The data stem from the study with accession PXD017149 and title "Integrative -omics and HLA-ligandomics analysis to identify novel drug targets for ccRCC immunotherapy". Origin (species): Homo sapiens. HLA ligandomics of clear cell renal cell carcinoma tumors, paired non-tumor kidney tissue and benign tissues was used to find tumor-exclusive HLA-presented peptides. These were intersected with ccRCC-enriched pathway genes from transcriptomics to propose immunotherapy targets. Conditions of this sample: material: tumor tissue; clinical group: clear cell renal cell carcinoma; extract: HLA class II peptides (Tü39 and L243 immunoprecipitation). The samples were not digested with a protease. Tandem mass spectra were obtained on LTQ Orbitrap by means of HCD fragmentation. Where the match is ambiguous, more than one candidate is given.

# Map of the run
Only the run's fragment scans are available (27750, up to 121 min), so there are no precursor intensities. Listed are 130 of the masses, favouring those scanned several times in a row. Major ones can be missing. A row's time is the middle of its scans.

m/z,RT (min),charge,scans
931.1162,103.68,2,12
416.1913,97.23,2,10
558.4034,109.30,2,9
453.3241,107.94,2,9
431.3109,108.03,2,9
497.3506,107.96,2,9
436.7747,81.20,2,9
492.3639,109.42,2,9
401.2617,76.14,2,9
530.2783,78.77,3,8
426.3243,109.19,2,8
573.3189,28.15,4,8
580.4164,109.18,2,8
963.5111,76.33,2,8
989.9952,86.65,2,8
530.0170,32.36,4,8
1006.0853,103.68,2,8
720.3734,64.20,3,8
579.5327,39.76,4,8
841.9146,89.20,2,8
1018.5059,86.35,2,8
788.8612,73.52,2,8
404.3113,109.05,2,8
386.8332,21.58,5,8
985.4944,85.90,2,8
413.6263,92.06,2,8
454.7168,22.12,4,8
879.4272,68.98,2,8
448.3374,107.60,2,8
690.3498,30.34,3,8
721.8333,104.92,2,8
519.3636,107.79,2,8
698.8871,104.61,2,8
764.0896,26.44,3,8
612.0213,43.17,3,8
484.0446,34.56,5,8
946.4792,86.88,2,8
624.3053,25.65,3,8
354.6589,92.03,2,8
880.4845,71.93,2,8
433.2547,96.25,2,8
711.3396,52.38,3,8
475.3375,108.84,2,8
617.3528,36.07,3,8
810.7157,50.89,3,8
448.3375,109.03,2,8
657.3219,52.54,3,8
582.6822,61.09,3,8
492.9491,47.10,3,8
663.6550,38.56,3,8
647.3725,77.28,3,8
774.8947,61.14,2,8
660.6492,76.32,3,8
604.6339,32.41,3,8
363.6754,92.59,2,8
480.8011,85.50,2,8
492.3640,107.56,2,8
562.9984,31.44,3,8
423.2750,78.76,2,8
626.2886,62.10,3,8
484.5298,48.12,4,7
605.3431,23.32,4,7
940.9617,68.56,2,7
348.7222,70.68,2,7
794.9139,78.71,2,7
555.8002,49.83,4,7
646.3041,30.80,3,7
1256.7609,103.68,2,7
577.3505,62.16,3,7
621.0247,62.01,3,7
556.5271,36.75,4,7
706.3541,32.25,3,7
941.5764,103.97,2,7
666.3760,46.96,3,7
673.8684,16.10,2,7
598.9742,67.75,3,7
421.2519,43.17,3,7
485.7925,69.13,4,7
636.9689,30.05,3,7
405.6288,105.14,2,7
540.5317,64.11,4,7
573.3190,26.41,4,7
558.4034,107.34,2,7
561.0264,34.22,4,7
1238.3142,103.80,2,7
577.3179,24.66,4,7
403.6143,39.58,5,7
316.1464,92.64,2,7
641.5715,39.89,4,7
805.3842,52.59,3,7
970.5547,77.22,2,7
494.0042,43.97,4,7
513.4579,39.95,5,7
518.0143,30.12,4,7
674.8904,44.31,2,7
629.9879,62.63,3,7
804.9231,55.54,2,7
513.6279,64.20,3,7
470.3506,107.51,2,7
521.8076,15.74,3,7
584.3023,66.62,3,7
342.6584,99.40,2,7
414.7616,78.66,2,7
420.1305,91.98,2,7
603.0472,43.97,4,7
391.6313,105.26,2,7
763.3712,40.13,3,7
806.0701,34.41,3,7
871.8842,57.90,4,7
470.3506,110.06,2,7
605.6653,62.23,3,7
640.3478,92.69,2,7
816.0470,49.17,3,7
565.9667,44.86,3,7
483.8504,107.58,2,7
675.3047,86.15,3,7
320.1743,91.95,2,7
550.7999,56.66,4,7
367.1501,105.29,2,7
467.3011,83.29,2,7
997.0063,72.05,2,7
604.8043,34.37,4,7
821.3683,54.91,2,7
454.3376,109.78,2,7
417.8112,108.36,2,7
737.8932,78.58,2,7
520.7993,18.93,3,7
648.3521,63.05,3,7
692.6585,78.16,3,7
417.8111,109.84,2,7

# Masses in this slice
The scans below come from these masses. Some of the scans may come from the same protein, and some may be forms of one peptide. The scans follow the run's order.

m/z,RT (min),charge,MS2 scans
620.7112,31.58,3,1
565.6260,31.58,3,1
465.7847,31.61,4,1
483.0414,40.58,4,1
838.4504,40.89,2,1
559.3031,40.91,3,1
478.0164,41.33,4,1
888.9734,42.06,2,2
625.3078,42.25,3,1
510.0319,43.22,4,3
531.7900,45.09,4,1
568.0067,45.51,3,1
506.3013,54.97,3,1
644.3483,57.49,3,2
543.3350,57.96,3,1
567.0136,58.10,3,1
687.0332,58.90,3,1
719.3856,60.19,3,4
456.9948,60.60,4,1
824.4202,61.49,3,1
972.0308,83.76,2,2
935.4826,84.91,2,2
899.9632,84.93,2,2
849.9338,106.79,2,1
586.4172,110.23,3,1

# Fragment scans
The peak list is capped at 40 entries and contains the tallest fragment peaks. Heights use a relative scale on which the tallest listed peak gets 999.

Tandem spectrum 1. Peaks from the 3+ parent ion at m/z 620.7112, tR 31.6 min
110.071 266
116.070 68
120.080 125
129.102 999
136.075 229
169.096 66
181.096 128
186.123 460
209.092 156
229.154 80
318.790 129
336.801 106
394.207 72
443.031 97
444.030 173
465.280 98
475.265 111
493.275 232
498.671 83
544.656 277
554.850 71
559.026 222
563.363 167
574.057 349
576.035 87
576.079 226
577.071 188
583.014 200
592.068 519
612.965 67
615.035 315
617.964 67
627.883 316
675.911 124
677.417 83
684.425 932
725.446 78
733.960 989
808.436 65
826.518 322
Assignment: [Gln->pyro-Glu]-QPGKVIEVKAKRRTGPL
Confidence: high
From: Ester hydrolase C11orf54 (C11orf54, Q9H0W9)
Explained peaks:
733.960  y13++
684.425  y12++
186.123  int(GK)
826.518  y15++
627.883  y11++
615.035  p-NH3+++
493.275  b5
563.363  y10++
209.092  b2
181.096  a2
675.911  y12-NH3++
475.265  b5-H2O
465.280  a5
229.154  y2
725.446  y13-NH3++
394.207  b4
554.850  y10-NH3++

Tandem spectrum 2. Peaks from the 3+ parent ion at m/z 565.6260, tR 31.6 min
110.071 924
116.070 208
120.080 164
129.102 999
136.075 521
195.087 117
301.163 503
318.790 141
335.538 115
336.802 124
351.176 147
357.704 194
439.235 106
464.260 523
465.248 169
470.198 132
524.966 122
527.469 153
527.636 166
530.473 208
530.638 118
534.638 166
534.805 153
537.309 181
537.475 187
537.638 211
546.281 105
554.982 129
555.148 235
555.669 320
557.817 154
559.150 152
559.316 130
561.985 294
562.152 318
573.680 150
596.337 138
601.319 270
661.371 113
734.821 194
Assignment: HGGVIHIYVDKNSAQG
Confidence: high
From: RNA-binding protein 39 (RBM39, Q14498)
Explained peaks:
110.071  imm H
464.260  b5
136.075  imm Y
301.163  b6++
601.319  b6
357.704  b7++
351.176  b4
195.087  b2
439.235  b8++
546.281  b10++

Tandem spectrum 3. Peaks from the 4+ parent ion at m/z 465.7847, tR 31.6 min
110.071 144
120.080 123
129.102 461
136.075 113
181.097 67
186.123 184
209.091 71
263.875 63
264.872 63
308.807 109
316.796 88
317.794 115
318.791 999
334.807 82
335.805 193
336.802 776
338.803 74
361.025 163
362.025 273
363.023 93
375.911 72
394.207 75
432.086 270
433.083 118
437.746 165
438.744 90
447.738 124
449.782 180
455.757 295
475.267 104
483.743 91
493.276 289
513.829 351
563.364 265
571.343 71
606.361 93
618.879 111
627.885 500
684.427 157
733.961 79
Same neutral mass as scan 1, in a different charge state and at about the same time. The peaks in common include scan 1's b2, b4, b5, y10++, y11++, y12++ and y13++.
Assignment: [Gln->pyro-Glu]-QPGKVIEVKAKRRTGPL
Confidence: high
From: Ester hydrolase C11orf54 (C11orf54, Q9H0W9)
Explained peaks:
627.885  y11++
513.829  y9++
493.276  b5
563.364  y10++
449.782  y8++
684.427  y12++
618.879  y11-H2O++
475.267  b5-H2O
606.361  b6
733.961  y13++
394.207  b4
375.911  y10+++
209.091  b2
181.097  a2

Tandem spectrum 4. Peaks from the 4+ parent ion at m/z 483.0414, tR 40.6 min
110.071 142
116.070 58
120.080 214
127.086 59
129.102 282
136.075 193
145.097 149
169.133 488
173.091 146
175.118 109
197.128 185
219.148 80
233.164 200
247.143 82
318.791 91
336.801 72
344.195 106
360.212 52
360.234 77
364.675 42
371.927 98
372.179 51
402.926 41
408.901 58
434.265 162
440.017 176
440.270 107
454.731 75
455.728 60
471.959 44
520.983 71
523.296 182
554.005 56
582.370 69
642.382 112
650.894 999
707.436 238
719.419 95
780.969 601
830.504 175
Assignment: ATPVFIPLRSKPVYGKR
Confidence: very high
From: Kynurenine--oxoglutarate transaminase 3 (KYAT3, Q6YP21)
Explained peaks:
650.894  y11++
780.969  y13++
169.133  int(PV-CO)
707.436  y12++
120.080  imm F
136.075  imm Y
197.128  int(PV)
523.296  y4
440.017  y15++++
830.504  y14++
434.265  y11+++
145.097  a2
173.091  b2
642.382  y11-NH3++
175.118  y1
440.270  y15++++ isotope
344.195  int(PVF)
719.419  y6
247.143  int(VF)
219.148  int(VF-CO)
360.234  y3
520.983  y13+++
582.370  int(PLRSK)
554.005  y14+++
360.212  y6++
471.959  y12+++

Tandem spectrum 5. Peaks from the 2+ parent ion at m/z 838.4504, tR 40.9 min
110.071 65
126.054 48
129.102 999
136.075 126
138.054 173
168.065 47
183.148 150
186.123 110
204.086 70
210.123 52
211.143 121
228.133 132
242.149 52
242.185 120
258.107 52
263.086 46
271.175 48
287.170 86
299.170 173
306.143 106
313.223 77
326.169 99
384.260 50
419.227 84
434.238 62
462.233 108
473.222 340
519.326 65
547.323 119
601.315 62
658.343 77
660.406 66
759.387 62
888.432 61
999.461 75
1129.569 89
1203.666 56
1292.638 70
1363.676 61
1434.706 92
Assignment: IKAAYLQETGKPLDE
Confidence: very high
From: Annexin A1 (ANXA1, P04083)
Explained peaks:
473.222  y4
136.075  imm Y
242.185  b2
547.323  b5
306.143  int(AAY)
326.169  int(PLD)
1434.706  y13
1129.569  y10
287.170  int(TGK)
419.227  int(AAYL)
313.223  b3
658.343  y6
999.461  y9-NH3
1292.638  y11
660.406  b6
519.326  a5
434.238  int(KAAY)
759.387  y7
601.315  y5
1363.676  y12
888.432  y8
1203.666  b11
384.260  b4
271.175  int(KAA)
263.086  y2

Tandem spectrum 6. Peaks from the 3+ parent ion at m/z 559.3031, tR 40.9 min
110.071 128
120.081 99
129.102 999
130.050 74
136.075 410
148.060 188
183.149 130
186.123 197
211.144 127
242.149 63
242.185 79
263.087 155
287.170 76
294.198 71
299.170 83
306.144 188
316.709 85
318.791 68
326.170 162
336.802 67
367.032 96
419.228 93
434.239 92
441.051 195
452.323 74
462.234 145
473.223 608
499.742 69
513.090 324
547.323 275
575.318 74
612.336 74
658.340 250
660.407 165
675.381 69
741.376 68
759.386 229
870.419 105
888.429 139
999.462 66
The same neutral mass as scan 5, in a different charge state and at about the same time. The peaks in common include scan 5's b2, b5, b6, y2, y4, y6, y7 and y8.
Assignment: IKAAYLQETGKPLDE
Confidence: very high
From: Annexin A1 (ANXA1, P04083)
Explained peaks:
473.223  y4
136.075  imm Y
547.323  b5
658.340  y6
759.386  y7
186.123  int(GK)
148.060  y1
306.144  int(AAY)
660.407  b6
326.170  int(PLD)
263.087  y2
888.429  y8
183.149  int(PL-CO)
211.144  int(PL)
870.419  y8-H2O
419.228  int(AAYL)
434.239  int(KAAY)
242.185  b2
287.170  int(TGK)
130.050  y1-H2O
499.742  y9-H2O++
741.376  y7-H2O
999.462  y9-NH3
242.149  int(LQ)

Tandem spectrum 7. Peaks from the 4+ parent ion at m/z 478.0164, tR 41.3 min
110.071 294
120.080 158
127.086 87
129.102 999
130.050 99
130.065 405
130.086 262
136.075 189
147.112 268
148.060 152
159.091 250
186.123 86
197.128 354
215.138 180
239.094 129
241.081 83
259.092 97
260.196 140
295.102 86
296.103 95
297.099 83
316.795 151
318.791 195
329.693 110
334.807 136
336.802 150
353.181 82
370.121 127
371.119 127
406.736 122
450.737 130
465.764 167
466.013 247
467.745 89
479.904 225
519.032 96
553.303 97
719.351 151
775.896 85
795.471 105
Assignment: GKKWWTQAQAHDLVIK
Confidence: high
From: Apolipoprotein L1 (APOL1, O14791)
Explained peaks:
129.102  y1-H2O
110.071  imm H
147.112  y1
130.086  y1-NH3
159.091  imm W
479.904  b12+++
719.351  b12++
260.196  y2
795.471  y7
553.303  y10-NH3++
186.123  b2
775.896  b13++

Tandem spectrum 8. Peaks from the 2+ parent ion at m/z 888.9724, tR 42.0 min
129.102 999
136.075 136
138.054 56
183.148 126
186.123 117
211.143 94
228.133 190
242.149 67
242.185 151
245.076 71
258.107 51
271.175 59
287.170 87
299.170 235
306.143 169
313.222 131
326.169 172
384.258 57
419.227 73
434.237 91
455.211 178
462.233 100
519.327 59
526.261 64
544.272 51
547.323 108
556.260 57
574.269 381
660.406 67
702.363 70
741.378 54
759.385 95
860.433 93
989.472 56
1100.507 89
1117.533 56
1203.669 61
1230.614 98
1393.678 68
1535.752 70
Compared with scan 6, this peptide measures about 101.04 Da heavier. Shared peaks include scan 6's b2, b5 and b6. Shifted by that mass: scan 6's y4 to 574.269 (y5 here), y6 to 759.385 (y7 here), y7 to 860.433 (y8 here), y8 to 989.472 (y9 here).
Assignment: IKAAYLQETGKPLDET
Confidence: very high
From: Annexin A1 (ANXA1, P04083)
Explained peaks:
574.269  y5
455.211  int(PLDE)
326.169  int(PLD)
306.143  int(AAY)
242.185  b2
136.075  imm Y
313.222  b3
547.323  b5
1230.614  y11
759.385  y7
860.433  y8
434.237  int(KAAY)
1100.507  y10-NH3
287.170  int(TGK)
419.227  int(AAYL)
702.363  y6
1535.752  y14
1393.678  y12
660.406  b6
1203.669  b11
519.327  a5
271.175  int(KAA)
556.260  y5-H2O
384.258  b4
989.472  y9
1117.533  y10
741.378  y7-H2O

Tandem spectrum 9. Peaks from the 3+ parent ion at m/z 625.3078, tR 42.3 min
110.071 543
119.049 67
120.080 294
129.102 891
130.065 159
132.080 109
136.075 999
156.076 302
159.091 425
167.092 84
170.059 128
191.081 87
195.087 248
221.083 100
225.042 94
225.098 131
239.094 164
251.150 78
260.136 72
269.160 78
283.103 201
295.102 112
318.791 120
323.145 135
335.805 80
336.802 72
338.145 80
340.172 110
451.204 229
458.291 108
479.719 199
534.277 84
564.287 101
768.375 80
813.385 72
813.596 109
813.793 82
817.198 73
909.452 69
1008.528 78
Assignment: QGNMFGTKFETVHQIH
Confidence: low
From: 55 kDa erythrocyte membrane protein (MPP1, Q00013), if the peptide is right
Explained peaks:
110.071  imm H
156.076  y1
120.080  imm F
283.103  b3-NH3
534.277  y4
251.150  y2-H2O
269.160  y2

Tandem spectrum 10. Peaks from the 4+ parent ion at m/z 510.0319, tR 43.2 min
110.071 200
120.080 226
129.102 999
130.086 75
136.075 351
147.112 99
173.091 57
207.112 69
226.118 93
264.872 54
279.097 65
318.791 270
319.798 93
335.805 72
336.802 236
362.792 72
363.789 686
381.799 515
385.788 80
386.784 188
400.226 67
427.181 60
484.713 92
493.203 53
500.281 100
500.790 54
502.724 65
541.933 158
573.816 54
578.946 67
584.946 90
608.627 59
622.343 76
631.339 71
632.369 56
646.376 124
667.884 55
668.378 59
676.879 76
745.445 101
Assignment: KEDAMKAYINKVEELKK
Confidence: high
From: Acyl-CoA-binding protein (DBI, P07108)
Explained peaks:
129.102  y1-H2O
136.075  imm Y
646.376  y5
745.445  y6
147.112  y1
130.086  y1-NH3
427.181  b4-NH3
632.369  y10++
667.884  y11++

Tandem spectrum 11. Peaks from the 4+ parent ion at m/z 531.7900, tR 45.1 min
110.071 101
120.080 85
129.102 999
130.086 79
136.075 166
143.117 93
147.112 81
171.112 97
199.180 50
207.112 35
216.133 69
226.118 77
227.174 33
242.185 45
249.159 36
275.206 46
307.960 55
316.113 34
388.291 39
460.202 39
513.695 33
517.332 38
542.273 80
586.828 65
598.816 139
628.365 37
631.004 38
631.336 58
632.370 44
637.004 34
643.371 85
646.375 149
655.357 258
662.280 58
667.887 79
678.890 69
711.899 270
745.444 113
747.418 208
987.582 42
Against scan 10, this peptide measures about 87.03 Da heavier. The peaks in common include scan 10's y1, y5, y6, y10++ and y11++.
Assignment: SKEDAMKAYINKVEELKK
Confidence: very high
From: Acyl-CoA-binding protein (DBI, P07108)
Explained peaks:
129.102  y1-H2O
136.075  imm Y
646.375  y5
745.444  y6
147.112  y1
667.887  y11++
130.086  y1-NH3
216.133  b2
662.280  b6
275.206  y2
632.370  y10++
987.582  y8
460.202  b4
388.291  y3
517.332  y4
628.365  y5-H2O
637.004  y16+++
316.113  int(EDA)

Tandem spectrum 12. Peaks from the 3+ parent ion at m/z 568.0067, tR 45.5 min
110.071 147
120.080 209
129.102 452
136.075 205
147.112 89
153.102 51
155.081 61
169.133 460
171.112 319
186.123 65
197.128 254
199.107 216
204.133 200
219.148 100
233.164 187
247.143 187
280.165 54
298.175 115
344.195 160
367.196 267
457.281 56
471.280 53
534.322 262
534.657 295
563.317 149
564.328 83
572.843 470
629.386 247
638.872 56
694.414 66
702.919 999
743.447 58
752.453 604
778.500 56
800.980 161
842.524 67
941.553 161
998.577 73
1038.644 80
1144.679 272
Assignment: TPVFIPLRSKPVYGK
Confidence: very high
From: Kynurenine--oxoglutarate transaminase 3 (KYAT3, Q6YP21)
Explained peaks:
702.919  y12++
752.453  y13++
572.843  y10++
169.133  int(PV-CO)
129.102  y1-H2O
171.112  a2
534.657  y14+++ isotope
1144.679  y10
367.196  y3
534.322  y14+++
197.128  int(PV)
629.386  y11++
199.107  b2
120.080  imm F
136.075  imm Y
204.133  y2
247.143  int(VF)
800.980  y14++
344.195  int(PVF)
563.317  y5
298.175  b3
219.148  int(VF-CO)
147.112  y1
564.328  y10-NH3++
186.123  y2-H2O
743.447  y13-H2O++
457.281  int(PVFI)
280.165  b3-H2O

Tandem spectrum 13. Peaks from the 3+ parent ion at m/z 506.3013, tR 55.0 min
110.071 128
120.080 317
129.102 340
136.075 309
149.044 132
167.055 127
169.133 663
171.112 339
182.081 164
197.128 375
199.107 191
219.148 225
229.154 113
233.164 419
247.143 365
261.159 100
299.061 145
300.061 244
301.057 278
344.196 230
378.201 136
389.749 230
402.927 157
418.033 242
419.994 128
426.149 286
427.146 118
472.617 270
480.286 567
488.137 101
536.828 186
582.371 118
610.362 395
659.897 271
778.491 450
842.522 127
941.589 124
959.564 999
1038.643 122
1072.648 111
Compared with scan 12, the neutral mass is about 185.12 Da lighter. Recurring here: that scan's b2. Shifted by that mass, divided by the ion's charge: that scan's y3 to 182.081 (y1 here), y5 to 378.201 (y3 here), y10 to 959.564 (y8 here), y10++ to 480.286 (y8++ here), y11++ to 536.828 (y9++ here).
Assignment: TPVFIPLRSKPVY
Confidence: very high
From: Kynurenine--oxoglutarate transaminase 3 (KYAT3, Q6YP21)
Explained peaks:
959.564  y8
480.286  y8++
610.362  y10++
171.112  a2
120.080  imm F
136.075  imm Y
659.897  y11++
472.617  y12+++
344.196  int(PVF)
199.107  b2
536.828  y9++
182.081  y1
378.201  y3
582.371  int(PLRSK)
1072.648  y9

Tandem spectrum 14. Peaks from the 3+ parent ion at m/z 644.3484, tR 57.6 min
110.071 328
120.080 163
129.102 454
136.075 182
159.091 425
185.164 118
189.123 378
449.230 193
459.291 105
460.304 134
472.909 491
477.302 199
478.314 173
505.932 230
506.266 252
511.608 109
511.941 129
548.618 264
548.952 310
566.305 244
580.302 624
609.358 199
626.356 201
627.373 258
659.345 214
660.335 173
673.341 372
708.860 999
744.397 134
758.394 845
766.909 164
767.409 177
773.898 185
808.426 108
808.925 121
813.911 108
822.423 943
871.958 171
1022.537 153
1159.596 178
Assignment: PPPRPVYTNHWAVQVLG
Confidence: high
From: Proprotein convertase subtilisin/kexin type 6 (PCSK6, P29122)
Explained peaks:
708.860  b12++
822.423  b14++
758.394  b13++
580.302  b10++
159.091  imm W
189.123  y2
673.341  b11++
110.071  imm H
136.075  imm Y
1159.596  b10
871.958  b15++
1022.537  b9
813.911  b14-NH3++

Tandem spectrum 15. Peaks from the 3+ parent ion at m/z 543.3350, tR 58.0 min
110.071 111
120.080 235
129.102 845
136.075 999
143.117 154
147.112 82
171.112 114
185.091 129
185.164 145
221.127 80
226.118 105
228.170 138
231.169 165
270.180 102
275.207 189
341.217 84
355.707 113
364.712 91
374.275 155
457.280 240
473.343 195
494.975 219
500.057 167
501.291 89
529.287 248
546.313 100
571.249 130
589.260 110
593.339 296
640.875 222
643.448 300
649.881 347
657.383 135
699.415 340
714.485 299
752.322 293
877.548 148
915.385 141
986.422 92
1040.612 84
Assignment: RPGAFKAELSKLVIV
Confidence: high
From: Myeloid-derived growth factor (MYDGF, Q969H8)
Explained peaks:
649.881  b12++
699.415  b13++
593.339  b11++
529.287  b5
120.080  imm F
640.875  b12-H2O++
231.169  y2
657.383  b6
355.707  b7-H2O++
226.118  int(PGA)
364.712  b7++
501.291  a5
Probable co-eluting peptide: DPQTFYYAVAVVKK (3+), giving y1 147.112, y2 275.207, y3 374.275, y4 473.343, b5 589.260, y6 643.448, y7 714.485, b6 752.322, y8 877.548, b7 915.385, b8 986.422, y9 1040.612

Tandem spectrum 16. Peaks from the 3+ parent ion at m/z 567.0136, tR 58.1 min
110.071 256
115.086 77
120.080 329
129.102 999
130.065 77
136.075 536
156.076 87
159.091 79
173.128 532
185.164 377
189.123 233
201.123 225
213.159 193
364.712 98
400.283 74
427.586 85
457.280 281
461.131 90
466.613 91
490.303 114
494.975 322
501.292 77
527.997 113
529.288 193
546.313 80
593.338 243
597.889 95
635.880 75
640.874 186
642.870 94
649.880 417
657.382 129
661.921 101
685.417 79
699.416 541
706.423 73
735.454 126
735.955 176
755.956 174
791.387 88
Against scan 15, the neutral mass is about 71.04 Da heavier. Recurring here: that scan's b5, b6, b7++, b11++, b12++ and b13++.
Assignment: RPGAFKAELSKLVIVA
Confidence: high
From: Myeloid-derived growth factor (MYDGF, Q969H8)
Explained peaks:
699.416  b13++
649.880  b12++
120.080  imm F
593.338  b11++
189.123  y2
529.288  b5
640.874  b12-H2O++
755.956  b14++
657.382  b6
364.712  b7++
501.292  a5

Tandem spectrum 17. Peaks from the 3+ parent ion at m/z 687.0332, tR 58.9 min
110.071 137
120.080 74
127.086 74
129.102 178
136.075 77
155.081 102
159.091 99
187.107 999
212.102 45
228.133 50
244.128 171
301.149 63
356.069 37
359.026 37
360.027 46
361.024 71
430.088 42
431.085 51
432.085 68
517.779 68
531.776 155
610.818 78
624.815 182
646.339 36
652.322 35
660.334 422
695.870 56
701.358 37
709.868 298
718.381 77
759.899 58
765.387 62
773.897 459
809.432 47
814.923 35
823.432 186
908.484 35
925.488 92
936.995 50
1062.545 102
Assignment: PPRPVYTNHWAVQVLGGPA
Confidence: very high
From: Proprotein convertase subtilisin/kexin type 6 (PCSK6, P29122)
Explained peaks:
187.107  y2
773.897  b13++
660.334  b11++
709.868  b12++
823.432  b14++
624.815  b10++
244.128  y3
531.776  b9++
110.071  imm H
1062.545  b9
155.081  int(GP)
159.091  imm W
925.488  b8
136.075  imm Y
127.086  int(GP-CO)
301.149  y4
765.387  b13-NH3++
936.995  b17++
228.133  int(VQ)
212.102  int(GGP)
701.358  b12-NH3++
814.923  b14-NH3++
908.484  b16++

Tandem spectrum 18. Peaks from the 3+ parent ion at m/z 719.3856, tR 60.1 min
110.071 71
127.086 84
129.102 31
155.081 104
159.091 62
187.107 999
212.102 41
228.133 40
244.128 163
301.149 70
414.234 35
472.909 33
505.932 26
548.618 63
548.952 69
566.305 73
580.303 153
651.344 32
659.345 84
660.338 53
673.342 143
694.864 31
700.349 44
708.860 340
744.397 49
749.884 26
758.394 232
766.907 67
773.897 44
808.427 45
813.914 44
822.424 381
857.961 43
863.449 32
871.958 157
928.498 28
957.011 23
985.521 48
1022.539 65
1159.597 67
Against scan 17, the neutral mass is about 97.06 Da heavier. Shared peaks include scan 17's y2, y3 and y4. Moved by the same mass, divided by the ion's charge: scan 17's b8 to 1022.539 (b9 here), b9 to 1159.597 (b10 here), b9++ to 580.303 (b10++ here), b10++ to 673.342 (b11++ here), b11++ to 708.860 (b12++ here).
Assignment: PPPRPVYTNHWAVQVLGGPA
Confidence: very high
From: Proprotein convertase subtilisin/kexin type 6 (PCSK6, P29122)
Explained peaks:
187.107  y2
822.424  b14++
708.860  b12++
758.394  b13++
244.128  y3
871.958  b15++
580.303  b10++
673.342  b11++
155.081  int(GP)
127.086  int(GP-CO)
110.071  imm H
301.149  y4
1159.597  b10
1022.539  b9
159.091  imm W
985.521  b18++
813.914  b14-NH3++
700.349  b12-NH3++
212.102  int(GGP)
228.133  int(VQ)
414.234  y5
863.449  b15-NH3++
928.498  b16++
749.884  b13-NH3++
957.011  b17++

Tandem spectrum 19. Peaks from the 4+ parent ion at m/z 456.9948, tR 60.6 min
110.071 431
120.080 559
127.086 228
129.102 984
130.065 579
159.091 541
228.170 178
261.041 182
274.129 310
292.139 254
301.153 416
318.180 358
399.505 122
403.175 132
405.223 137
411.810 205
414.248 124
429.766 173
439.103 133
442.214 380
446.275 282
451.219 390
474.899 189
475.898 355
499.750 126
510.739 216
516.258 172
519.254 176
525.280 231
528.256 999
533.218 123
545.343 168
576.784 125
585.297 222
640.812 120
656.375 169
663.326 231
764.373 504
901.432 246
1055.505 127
Assignment: GPHTFLRMDPQVKWL
Confidence: very high
From: Proprotein convertase subtilisin/kexin type 6 (PCSK6, P29122)
Explained peaks:
528.256  b9++
120.080  imm F
159.091  imm W
110.071  imm H
318.180  y2
274.129  b3-H2O
446.275  y3
292.139  b3
127.086  a2
228.170  int(VK)
519.254  b9-H2O++
516.258  int(LRMD)
656.375  y5-NH3
545.343  y4
405.223  b7++
403.175  int(RMD)
1055.505  b9
576.784  b10++
414.248  int(VKW)
640.812  b11++

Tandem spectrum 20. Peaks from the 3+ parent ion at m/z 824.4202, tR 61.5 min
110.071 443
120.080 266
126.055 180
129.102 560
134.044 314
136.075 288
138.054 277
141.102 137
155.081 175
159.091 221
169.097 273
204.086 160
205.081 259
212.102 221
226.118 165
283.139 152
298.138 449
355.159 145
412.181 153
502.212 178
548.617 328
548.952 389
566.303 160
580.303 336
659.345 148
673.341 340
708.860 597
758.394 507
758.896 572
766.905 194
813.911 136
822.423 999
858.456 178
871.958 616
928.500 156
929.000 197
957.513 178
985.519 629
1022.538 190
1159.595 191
Relative to scan 18, the neutral mass is about 315.10 Da heavier. Recurring here: that scan's b10++, b11++, b12++, b13++, b14++, b15++, b16++ and b18++. Moved by the same mass: scan 18's y2 to 502.212 (y5 here).
Assignment: PPPRPVYTNHWAVQVLGGPAEAD
Confidence: very high
From: Proprotein convertase subtilisin/kexin type 6 (PCSK6, P29122)
Explained peaks:
822.423  b14++
985.519  b18++
871.958  b15++
708.860  b12++
758.896  b13++ isotope
758.394  b13++
298.138  int(PAE)
110.071  imm H
673.341  b11++
580.303  b10++
134.044  y1
136.075  imm Y
169.097  int(PA)
205.081  y2
212.102  int(GGP)
159.091  imm W
929.000  b16++ isotope
1159.595  b10
1022.538  b9
502.212  y5
155.081  int(GP)
226.118  int(GPA)
928.500  b16++
283.139  int(GGPA)
355.159  int(GPAE)
141.102  int(PA-CO)
813.911  b14-NH3++

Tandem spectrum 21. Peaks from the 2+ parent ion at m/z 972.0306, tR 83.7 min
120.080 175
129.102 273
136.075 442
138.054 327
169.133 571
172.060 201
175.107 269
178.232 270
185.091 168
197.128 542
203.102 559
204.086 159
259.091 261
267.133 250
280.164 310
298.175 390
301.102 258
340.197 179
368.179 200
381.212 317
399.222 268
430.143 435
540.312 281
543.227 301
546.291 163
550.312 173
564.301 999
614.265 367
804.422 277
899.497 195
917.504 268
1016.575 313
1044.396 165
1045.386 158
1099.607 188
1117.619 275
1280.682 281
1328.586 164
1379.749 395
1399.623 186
Assignment: SPNKLYTLVTYVPVTTF
Confidence: very high
From: Large ribosomal subunit protein eL31 (RPL31, P62899)
Explained peaks:
564.301  y5
169.133  int(VP-CO)
203.102  int(TT)
197.128  int(VP)
136.075  imm Y
1379.749  b12
298.175  int(PVT)
1016.575  b9
280.164  int(PVT-H2O)
540.312  b5
1280.682  b11
804.422  b7
1117.619  b10
175.107  int(TT-CO)
917.504  b8
399.222  int(PVTT)
267.133  y2
368.179  y3
899.497  b8-H2O
1099.607  b10-H2O
340.197  int(PNK)
120.080  imm F
550.312  b10-H2O++
185.091  b2
546.291  y5-H2O

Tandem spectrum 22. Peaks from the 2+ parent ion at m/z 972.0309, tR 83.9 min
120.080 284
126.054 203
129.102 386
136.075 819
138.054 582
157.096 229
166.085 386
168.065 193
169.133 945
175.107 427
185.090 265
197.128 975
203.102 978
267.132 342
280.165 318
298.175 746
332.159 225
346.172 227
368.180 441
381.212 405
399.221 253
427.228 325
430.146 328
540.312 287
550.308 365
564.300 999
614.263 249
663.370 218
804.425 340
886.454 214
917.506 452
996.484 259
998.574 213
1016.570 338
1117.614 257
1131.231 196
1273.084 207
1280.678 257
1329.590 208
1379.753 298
The same precursor as scan 21 and at about the same time. The peaks in common include scan 21's b8, b9, b10, b11, b12, y2, y3 and y5.
Assignment: SPNKLYTLVTYVPVTTF
Confidence: very high
From: Large ribosomal subunit protein eL31 (RPL31, P62899)
Explained peaks:
564.300  y5
203.102  int(TT)
197.128  int(VP)
169.133  int(VP-CO)
136.075  imm Y
298.175  int(PVT)
917.506  b8
368.180  y3
175.107  int(TT-CO)
166.085  y1
550.308  b10-H2O++
267.132  y2
804.425  b7
1016.570  b9
427.228  b4
280.165  int(PVT-H2O)
1379.753  b12
540.312  b5
120.080  imm F
185.090  b2
1280.678  b11
1117.614  b10
399.221  int(PVTT)
157.096  a2
663.370  y6

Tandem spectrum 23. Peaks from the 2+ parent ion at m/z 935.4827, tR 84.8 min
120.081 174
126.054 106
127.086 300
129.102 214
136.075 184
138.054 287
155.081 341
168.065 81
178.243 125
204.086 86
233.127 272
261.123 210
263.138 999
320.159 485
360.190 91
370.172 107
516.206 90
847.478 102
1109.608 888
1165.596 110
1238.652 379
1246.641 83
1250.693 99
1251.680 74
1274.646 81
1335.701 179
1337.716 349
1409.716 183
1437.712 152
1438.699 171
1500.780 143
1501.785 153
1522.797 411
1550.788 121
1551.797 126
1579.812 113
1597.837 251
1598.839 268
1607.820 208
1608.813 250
Assignment: ASNPYVEPRFLYLGPF
Confidence: very high
From: Cadherin-6 (CDH6, P55285)
Explained peaks:
263.138  y2
1109.608  y9
320.159  y3
1522.797  a13
1238.652  y10
1337.716  y11
155.081  int(GP)
127.086  int(GP-CO)
233.127  int(PY-CO)
1598.839  y13 isotope
1597.837  y13
1608.813  b14 isotope
261.123  int(PY)
1607.820  b14
136.075  imm Y
1409.716  a12
120.081  imm F
1501.785  y12 isotope
1437.712  b12
1500.780  y12
1551.797  b13 isotope
1550.788  b13
1579.812  y13-H2O
370.172  b4
360.190  int(PYV)
516.206  b5-NH3
1274.646  b11

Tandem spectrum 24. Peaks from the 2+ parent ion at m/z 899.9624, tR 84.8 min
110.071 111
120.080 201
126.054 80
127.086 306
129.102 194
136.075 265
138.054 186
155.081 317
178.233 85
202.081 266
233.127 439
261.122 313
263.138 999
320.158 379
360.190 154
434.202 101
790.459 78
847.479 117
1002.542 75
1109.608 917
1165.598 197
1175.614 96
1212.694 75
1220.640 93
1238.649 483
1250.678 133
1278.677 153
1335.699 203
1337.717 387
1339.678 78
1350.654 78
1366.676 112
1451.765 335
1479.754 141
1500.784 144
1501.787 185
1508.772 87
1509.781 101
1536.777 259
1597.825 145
Relative to scan 23, the neutral mass is about 71.04 Da lighter. The peaks in common include that scan's y2, y3, y9, y10, y11, y12 and y13. Shifted by that mass: that scan's b12 to 1366.676 (b11 here), b13 to 1479.754 (b12 here), b14 to 1536.777 (b13 here).
Assignment: SNPYVEPRFLYLGPF
Confidence: very high
From: Cadherin-6 (CDH6, P55285)
Explained peaks:
263.138  y2
1109.608  y9
1238.649  y10
233.127  int(PY-CO)
1337.717  y11
320.158  y3
1451.765  a12
155.081  int(GP)
261.122  int(PY)
127.086  int(GP-CO)
202.081  b2
136.075  imm Y
1536.777  b13
120.080  imm F
1501.787  y12 isotope
360.190  int(PYV)
1597.825  y13
1500.784  y12
1479.754  b12
1366.676  b11
1509.781  a13 isotope
1220.640  y10-H2O
1508.772  a13
790.459  int(PRFLYL)

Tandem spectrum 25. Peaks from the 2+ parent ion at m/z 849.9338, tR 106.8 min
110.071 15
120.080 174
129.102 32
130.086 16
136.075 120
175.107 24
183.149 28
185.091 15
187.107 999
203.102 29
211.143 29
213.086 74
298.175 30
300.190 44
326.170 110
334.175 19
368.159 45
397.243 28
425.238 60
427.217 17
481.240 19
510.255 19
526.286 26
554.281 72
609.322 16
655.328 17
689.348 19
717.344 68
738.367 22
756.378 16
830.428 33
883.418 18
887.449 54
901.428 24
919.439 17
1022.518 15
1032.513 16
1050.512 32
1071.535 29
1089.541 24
Assignment: TTPDIVEYLGYFLPA
Confidence: very high
From: Ester hydrolase C11orf54 (C11orf54, Q9H0W9)
Explained peaks:
187.107  y2
120.080  imm F
136.075  imm Y
326.170  int(PDI)
213.086  int(PD)
554.281  int(PDIVE)
717.344  int(PDIVEY)
425.238  int(PDIV)
368.159  int(GYF)
300.190  y3
211.143  int(LP)
203.102  b2
1071.535  b10-H2O
183.149  int(LP-CO)
175.107  a2
901.428  b8-H2O
1089.541  b10
738.367  b7-H2O
481.240  int(LGYF)
510.255  b5-H2O
334.175  int(YLG)
427.217  int(TPDI)
919.439  b8
756.378  b7
609.322  b6-H2O
1032.513  b9
185.091  b2-H2O

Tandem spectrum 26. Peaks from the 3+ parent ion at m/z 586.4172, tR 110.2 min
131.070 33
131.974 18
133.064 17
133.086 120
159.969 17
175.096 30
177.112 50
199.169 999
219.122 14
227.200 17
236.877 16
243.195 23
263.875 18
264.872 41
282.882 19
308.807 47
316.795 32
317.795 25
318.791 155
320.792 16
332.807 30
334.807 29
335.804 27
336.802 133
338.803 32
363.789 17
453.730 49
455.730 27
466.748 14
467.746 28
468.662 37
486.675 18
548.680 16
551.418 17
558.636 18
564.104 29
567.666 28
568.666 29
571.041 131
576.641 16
Assignment: none found

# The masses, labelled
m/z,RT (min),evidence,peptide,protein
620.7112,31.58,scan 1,[Gln->pyro-Glu]-QPGKVIEVKAKRRTGPL,C11orf54
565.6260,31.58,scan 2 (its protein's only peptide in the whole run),HGGVIHIYVDKNSAQG,RBM39 (rests on one peptide)
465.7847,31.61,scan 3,[Gln->pyro-Glu]-QPGKVIEVKAKRRTGPL,C11orf54
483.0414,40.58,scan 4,ATPVFIPLRSKPVYGKR,KYAT3
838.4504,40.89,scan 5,IKAAYLQETGKPLDE,ANXA1
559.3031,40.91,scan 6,IKAAYLQETGKPLDE,ANXA1
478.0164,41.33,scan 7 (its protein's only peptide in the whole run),GKKWWTQAQAHDLVIK,APOL1 (rests on one peptide)
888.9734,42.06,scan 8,IKAAYLQETGKPLDET,ANXA1
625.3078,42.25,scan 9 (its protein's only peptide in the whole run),QGNMFGTKFETVHQIH (uncertain),"MPP1, if the peptide is right (rests on one peptide)"
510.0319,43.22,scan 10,KEDAMKAYINKVEELKK,DBI
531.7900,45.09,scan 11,SKEDAMKAYINKVEELKK,DBI
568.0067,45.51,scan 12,TPVFIPLRSKPVYGK,KYAT3
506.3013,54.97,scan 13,TPVFIPLRSKPVY,KYAT3
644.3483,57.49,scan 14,PPPRPVYTNHWAVQVLG,PCSK6
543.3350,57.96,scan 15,RPGAFKAELSKLVIV,MYDGF
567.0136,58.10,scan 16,RPGAFKAELSKLVIVA,MYDGF
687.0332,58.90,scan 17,PPRPVYTNHWAVQVLGGPA,PCSK6
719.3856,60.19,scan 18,PPPRPVYTNHWAVQVLGGPA,PCSK6
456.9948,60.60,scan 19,GPHTFLRMDPQVKWL,PCSK6
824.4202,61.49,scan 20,PPPRPVYTNHWAVQVLGGPAEAD,PCSK6
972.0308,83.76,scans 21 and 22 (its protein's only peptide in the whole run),SPNKLYTLVTYVPVTTF,RPL31 (rests on one peptide)
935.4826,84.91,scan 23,ASNPYVEPRFLYLGPF,CDH6
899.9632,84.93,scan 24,SNPYVEPRFLYLGPF,CDH6
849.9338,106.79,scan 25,TTPDIVEYLGYFLPA,C11orf54
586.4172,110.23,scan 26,not assigned,-

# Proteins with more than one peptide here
- Scans 1, 3 and 25: 2 peptides of Ester hydrolase C11orf54 (C11orf54, Q9H0W9). These scans cover residues 166-182 and 283-297 of its 315 residues.
- Scans 4, 12 and 13: 3 peptides of Kynurenine--oxoglutarate transaminase 3 (KYAT3, Q6YP21). These scans cover residues 171-187 of its 454 residues.
- Scans 5, 6 and 8: 2 peptides of Annexin A1 (ANXA1, P04083). These scans cover residues 80-95 of its 346 residues.
- Scans 10 and 11: 2 peptides of Acyl-CoA-binding protein (DBI, P07108). These scans cover residues 66-83 of its 87 residues.
- Scans 14, 17, 18, 19 and 20: 5 peptides of Proprotein convertase subtilisin/kexin type 6 (PCSK6, P29122). These scans cover residues 64-86 and 124-138 of its 969 residues.
- Scans 15 and 16: 2 peptides of Myeloid-derived growth factor (MYDGF, Q969H8). These scans cover residues 151-166 of its 173 residues.
- Scans 23 and 24: 2 peptides of Cadherin-6 (CDH6, P55285). These scans cover residues 349-364 of its 790 residues.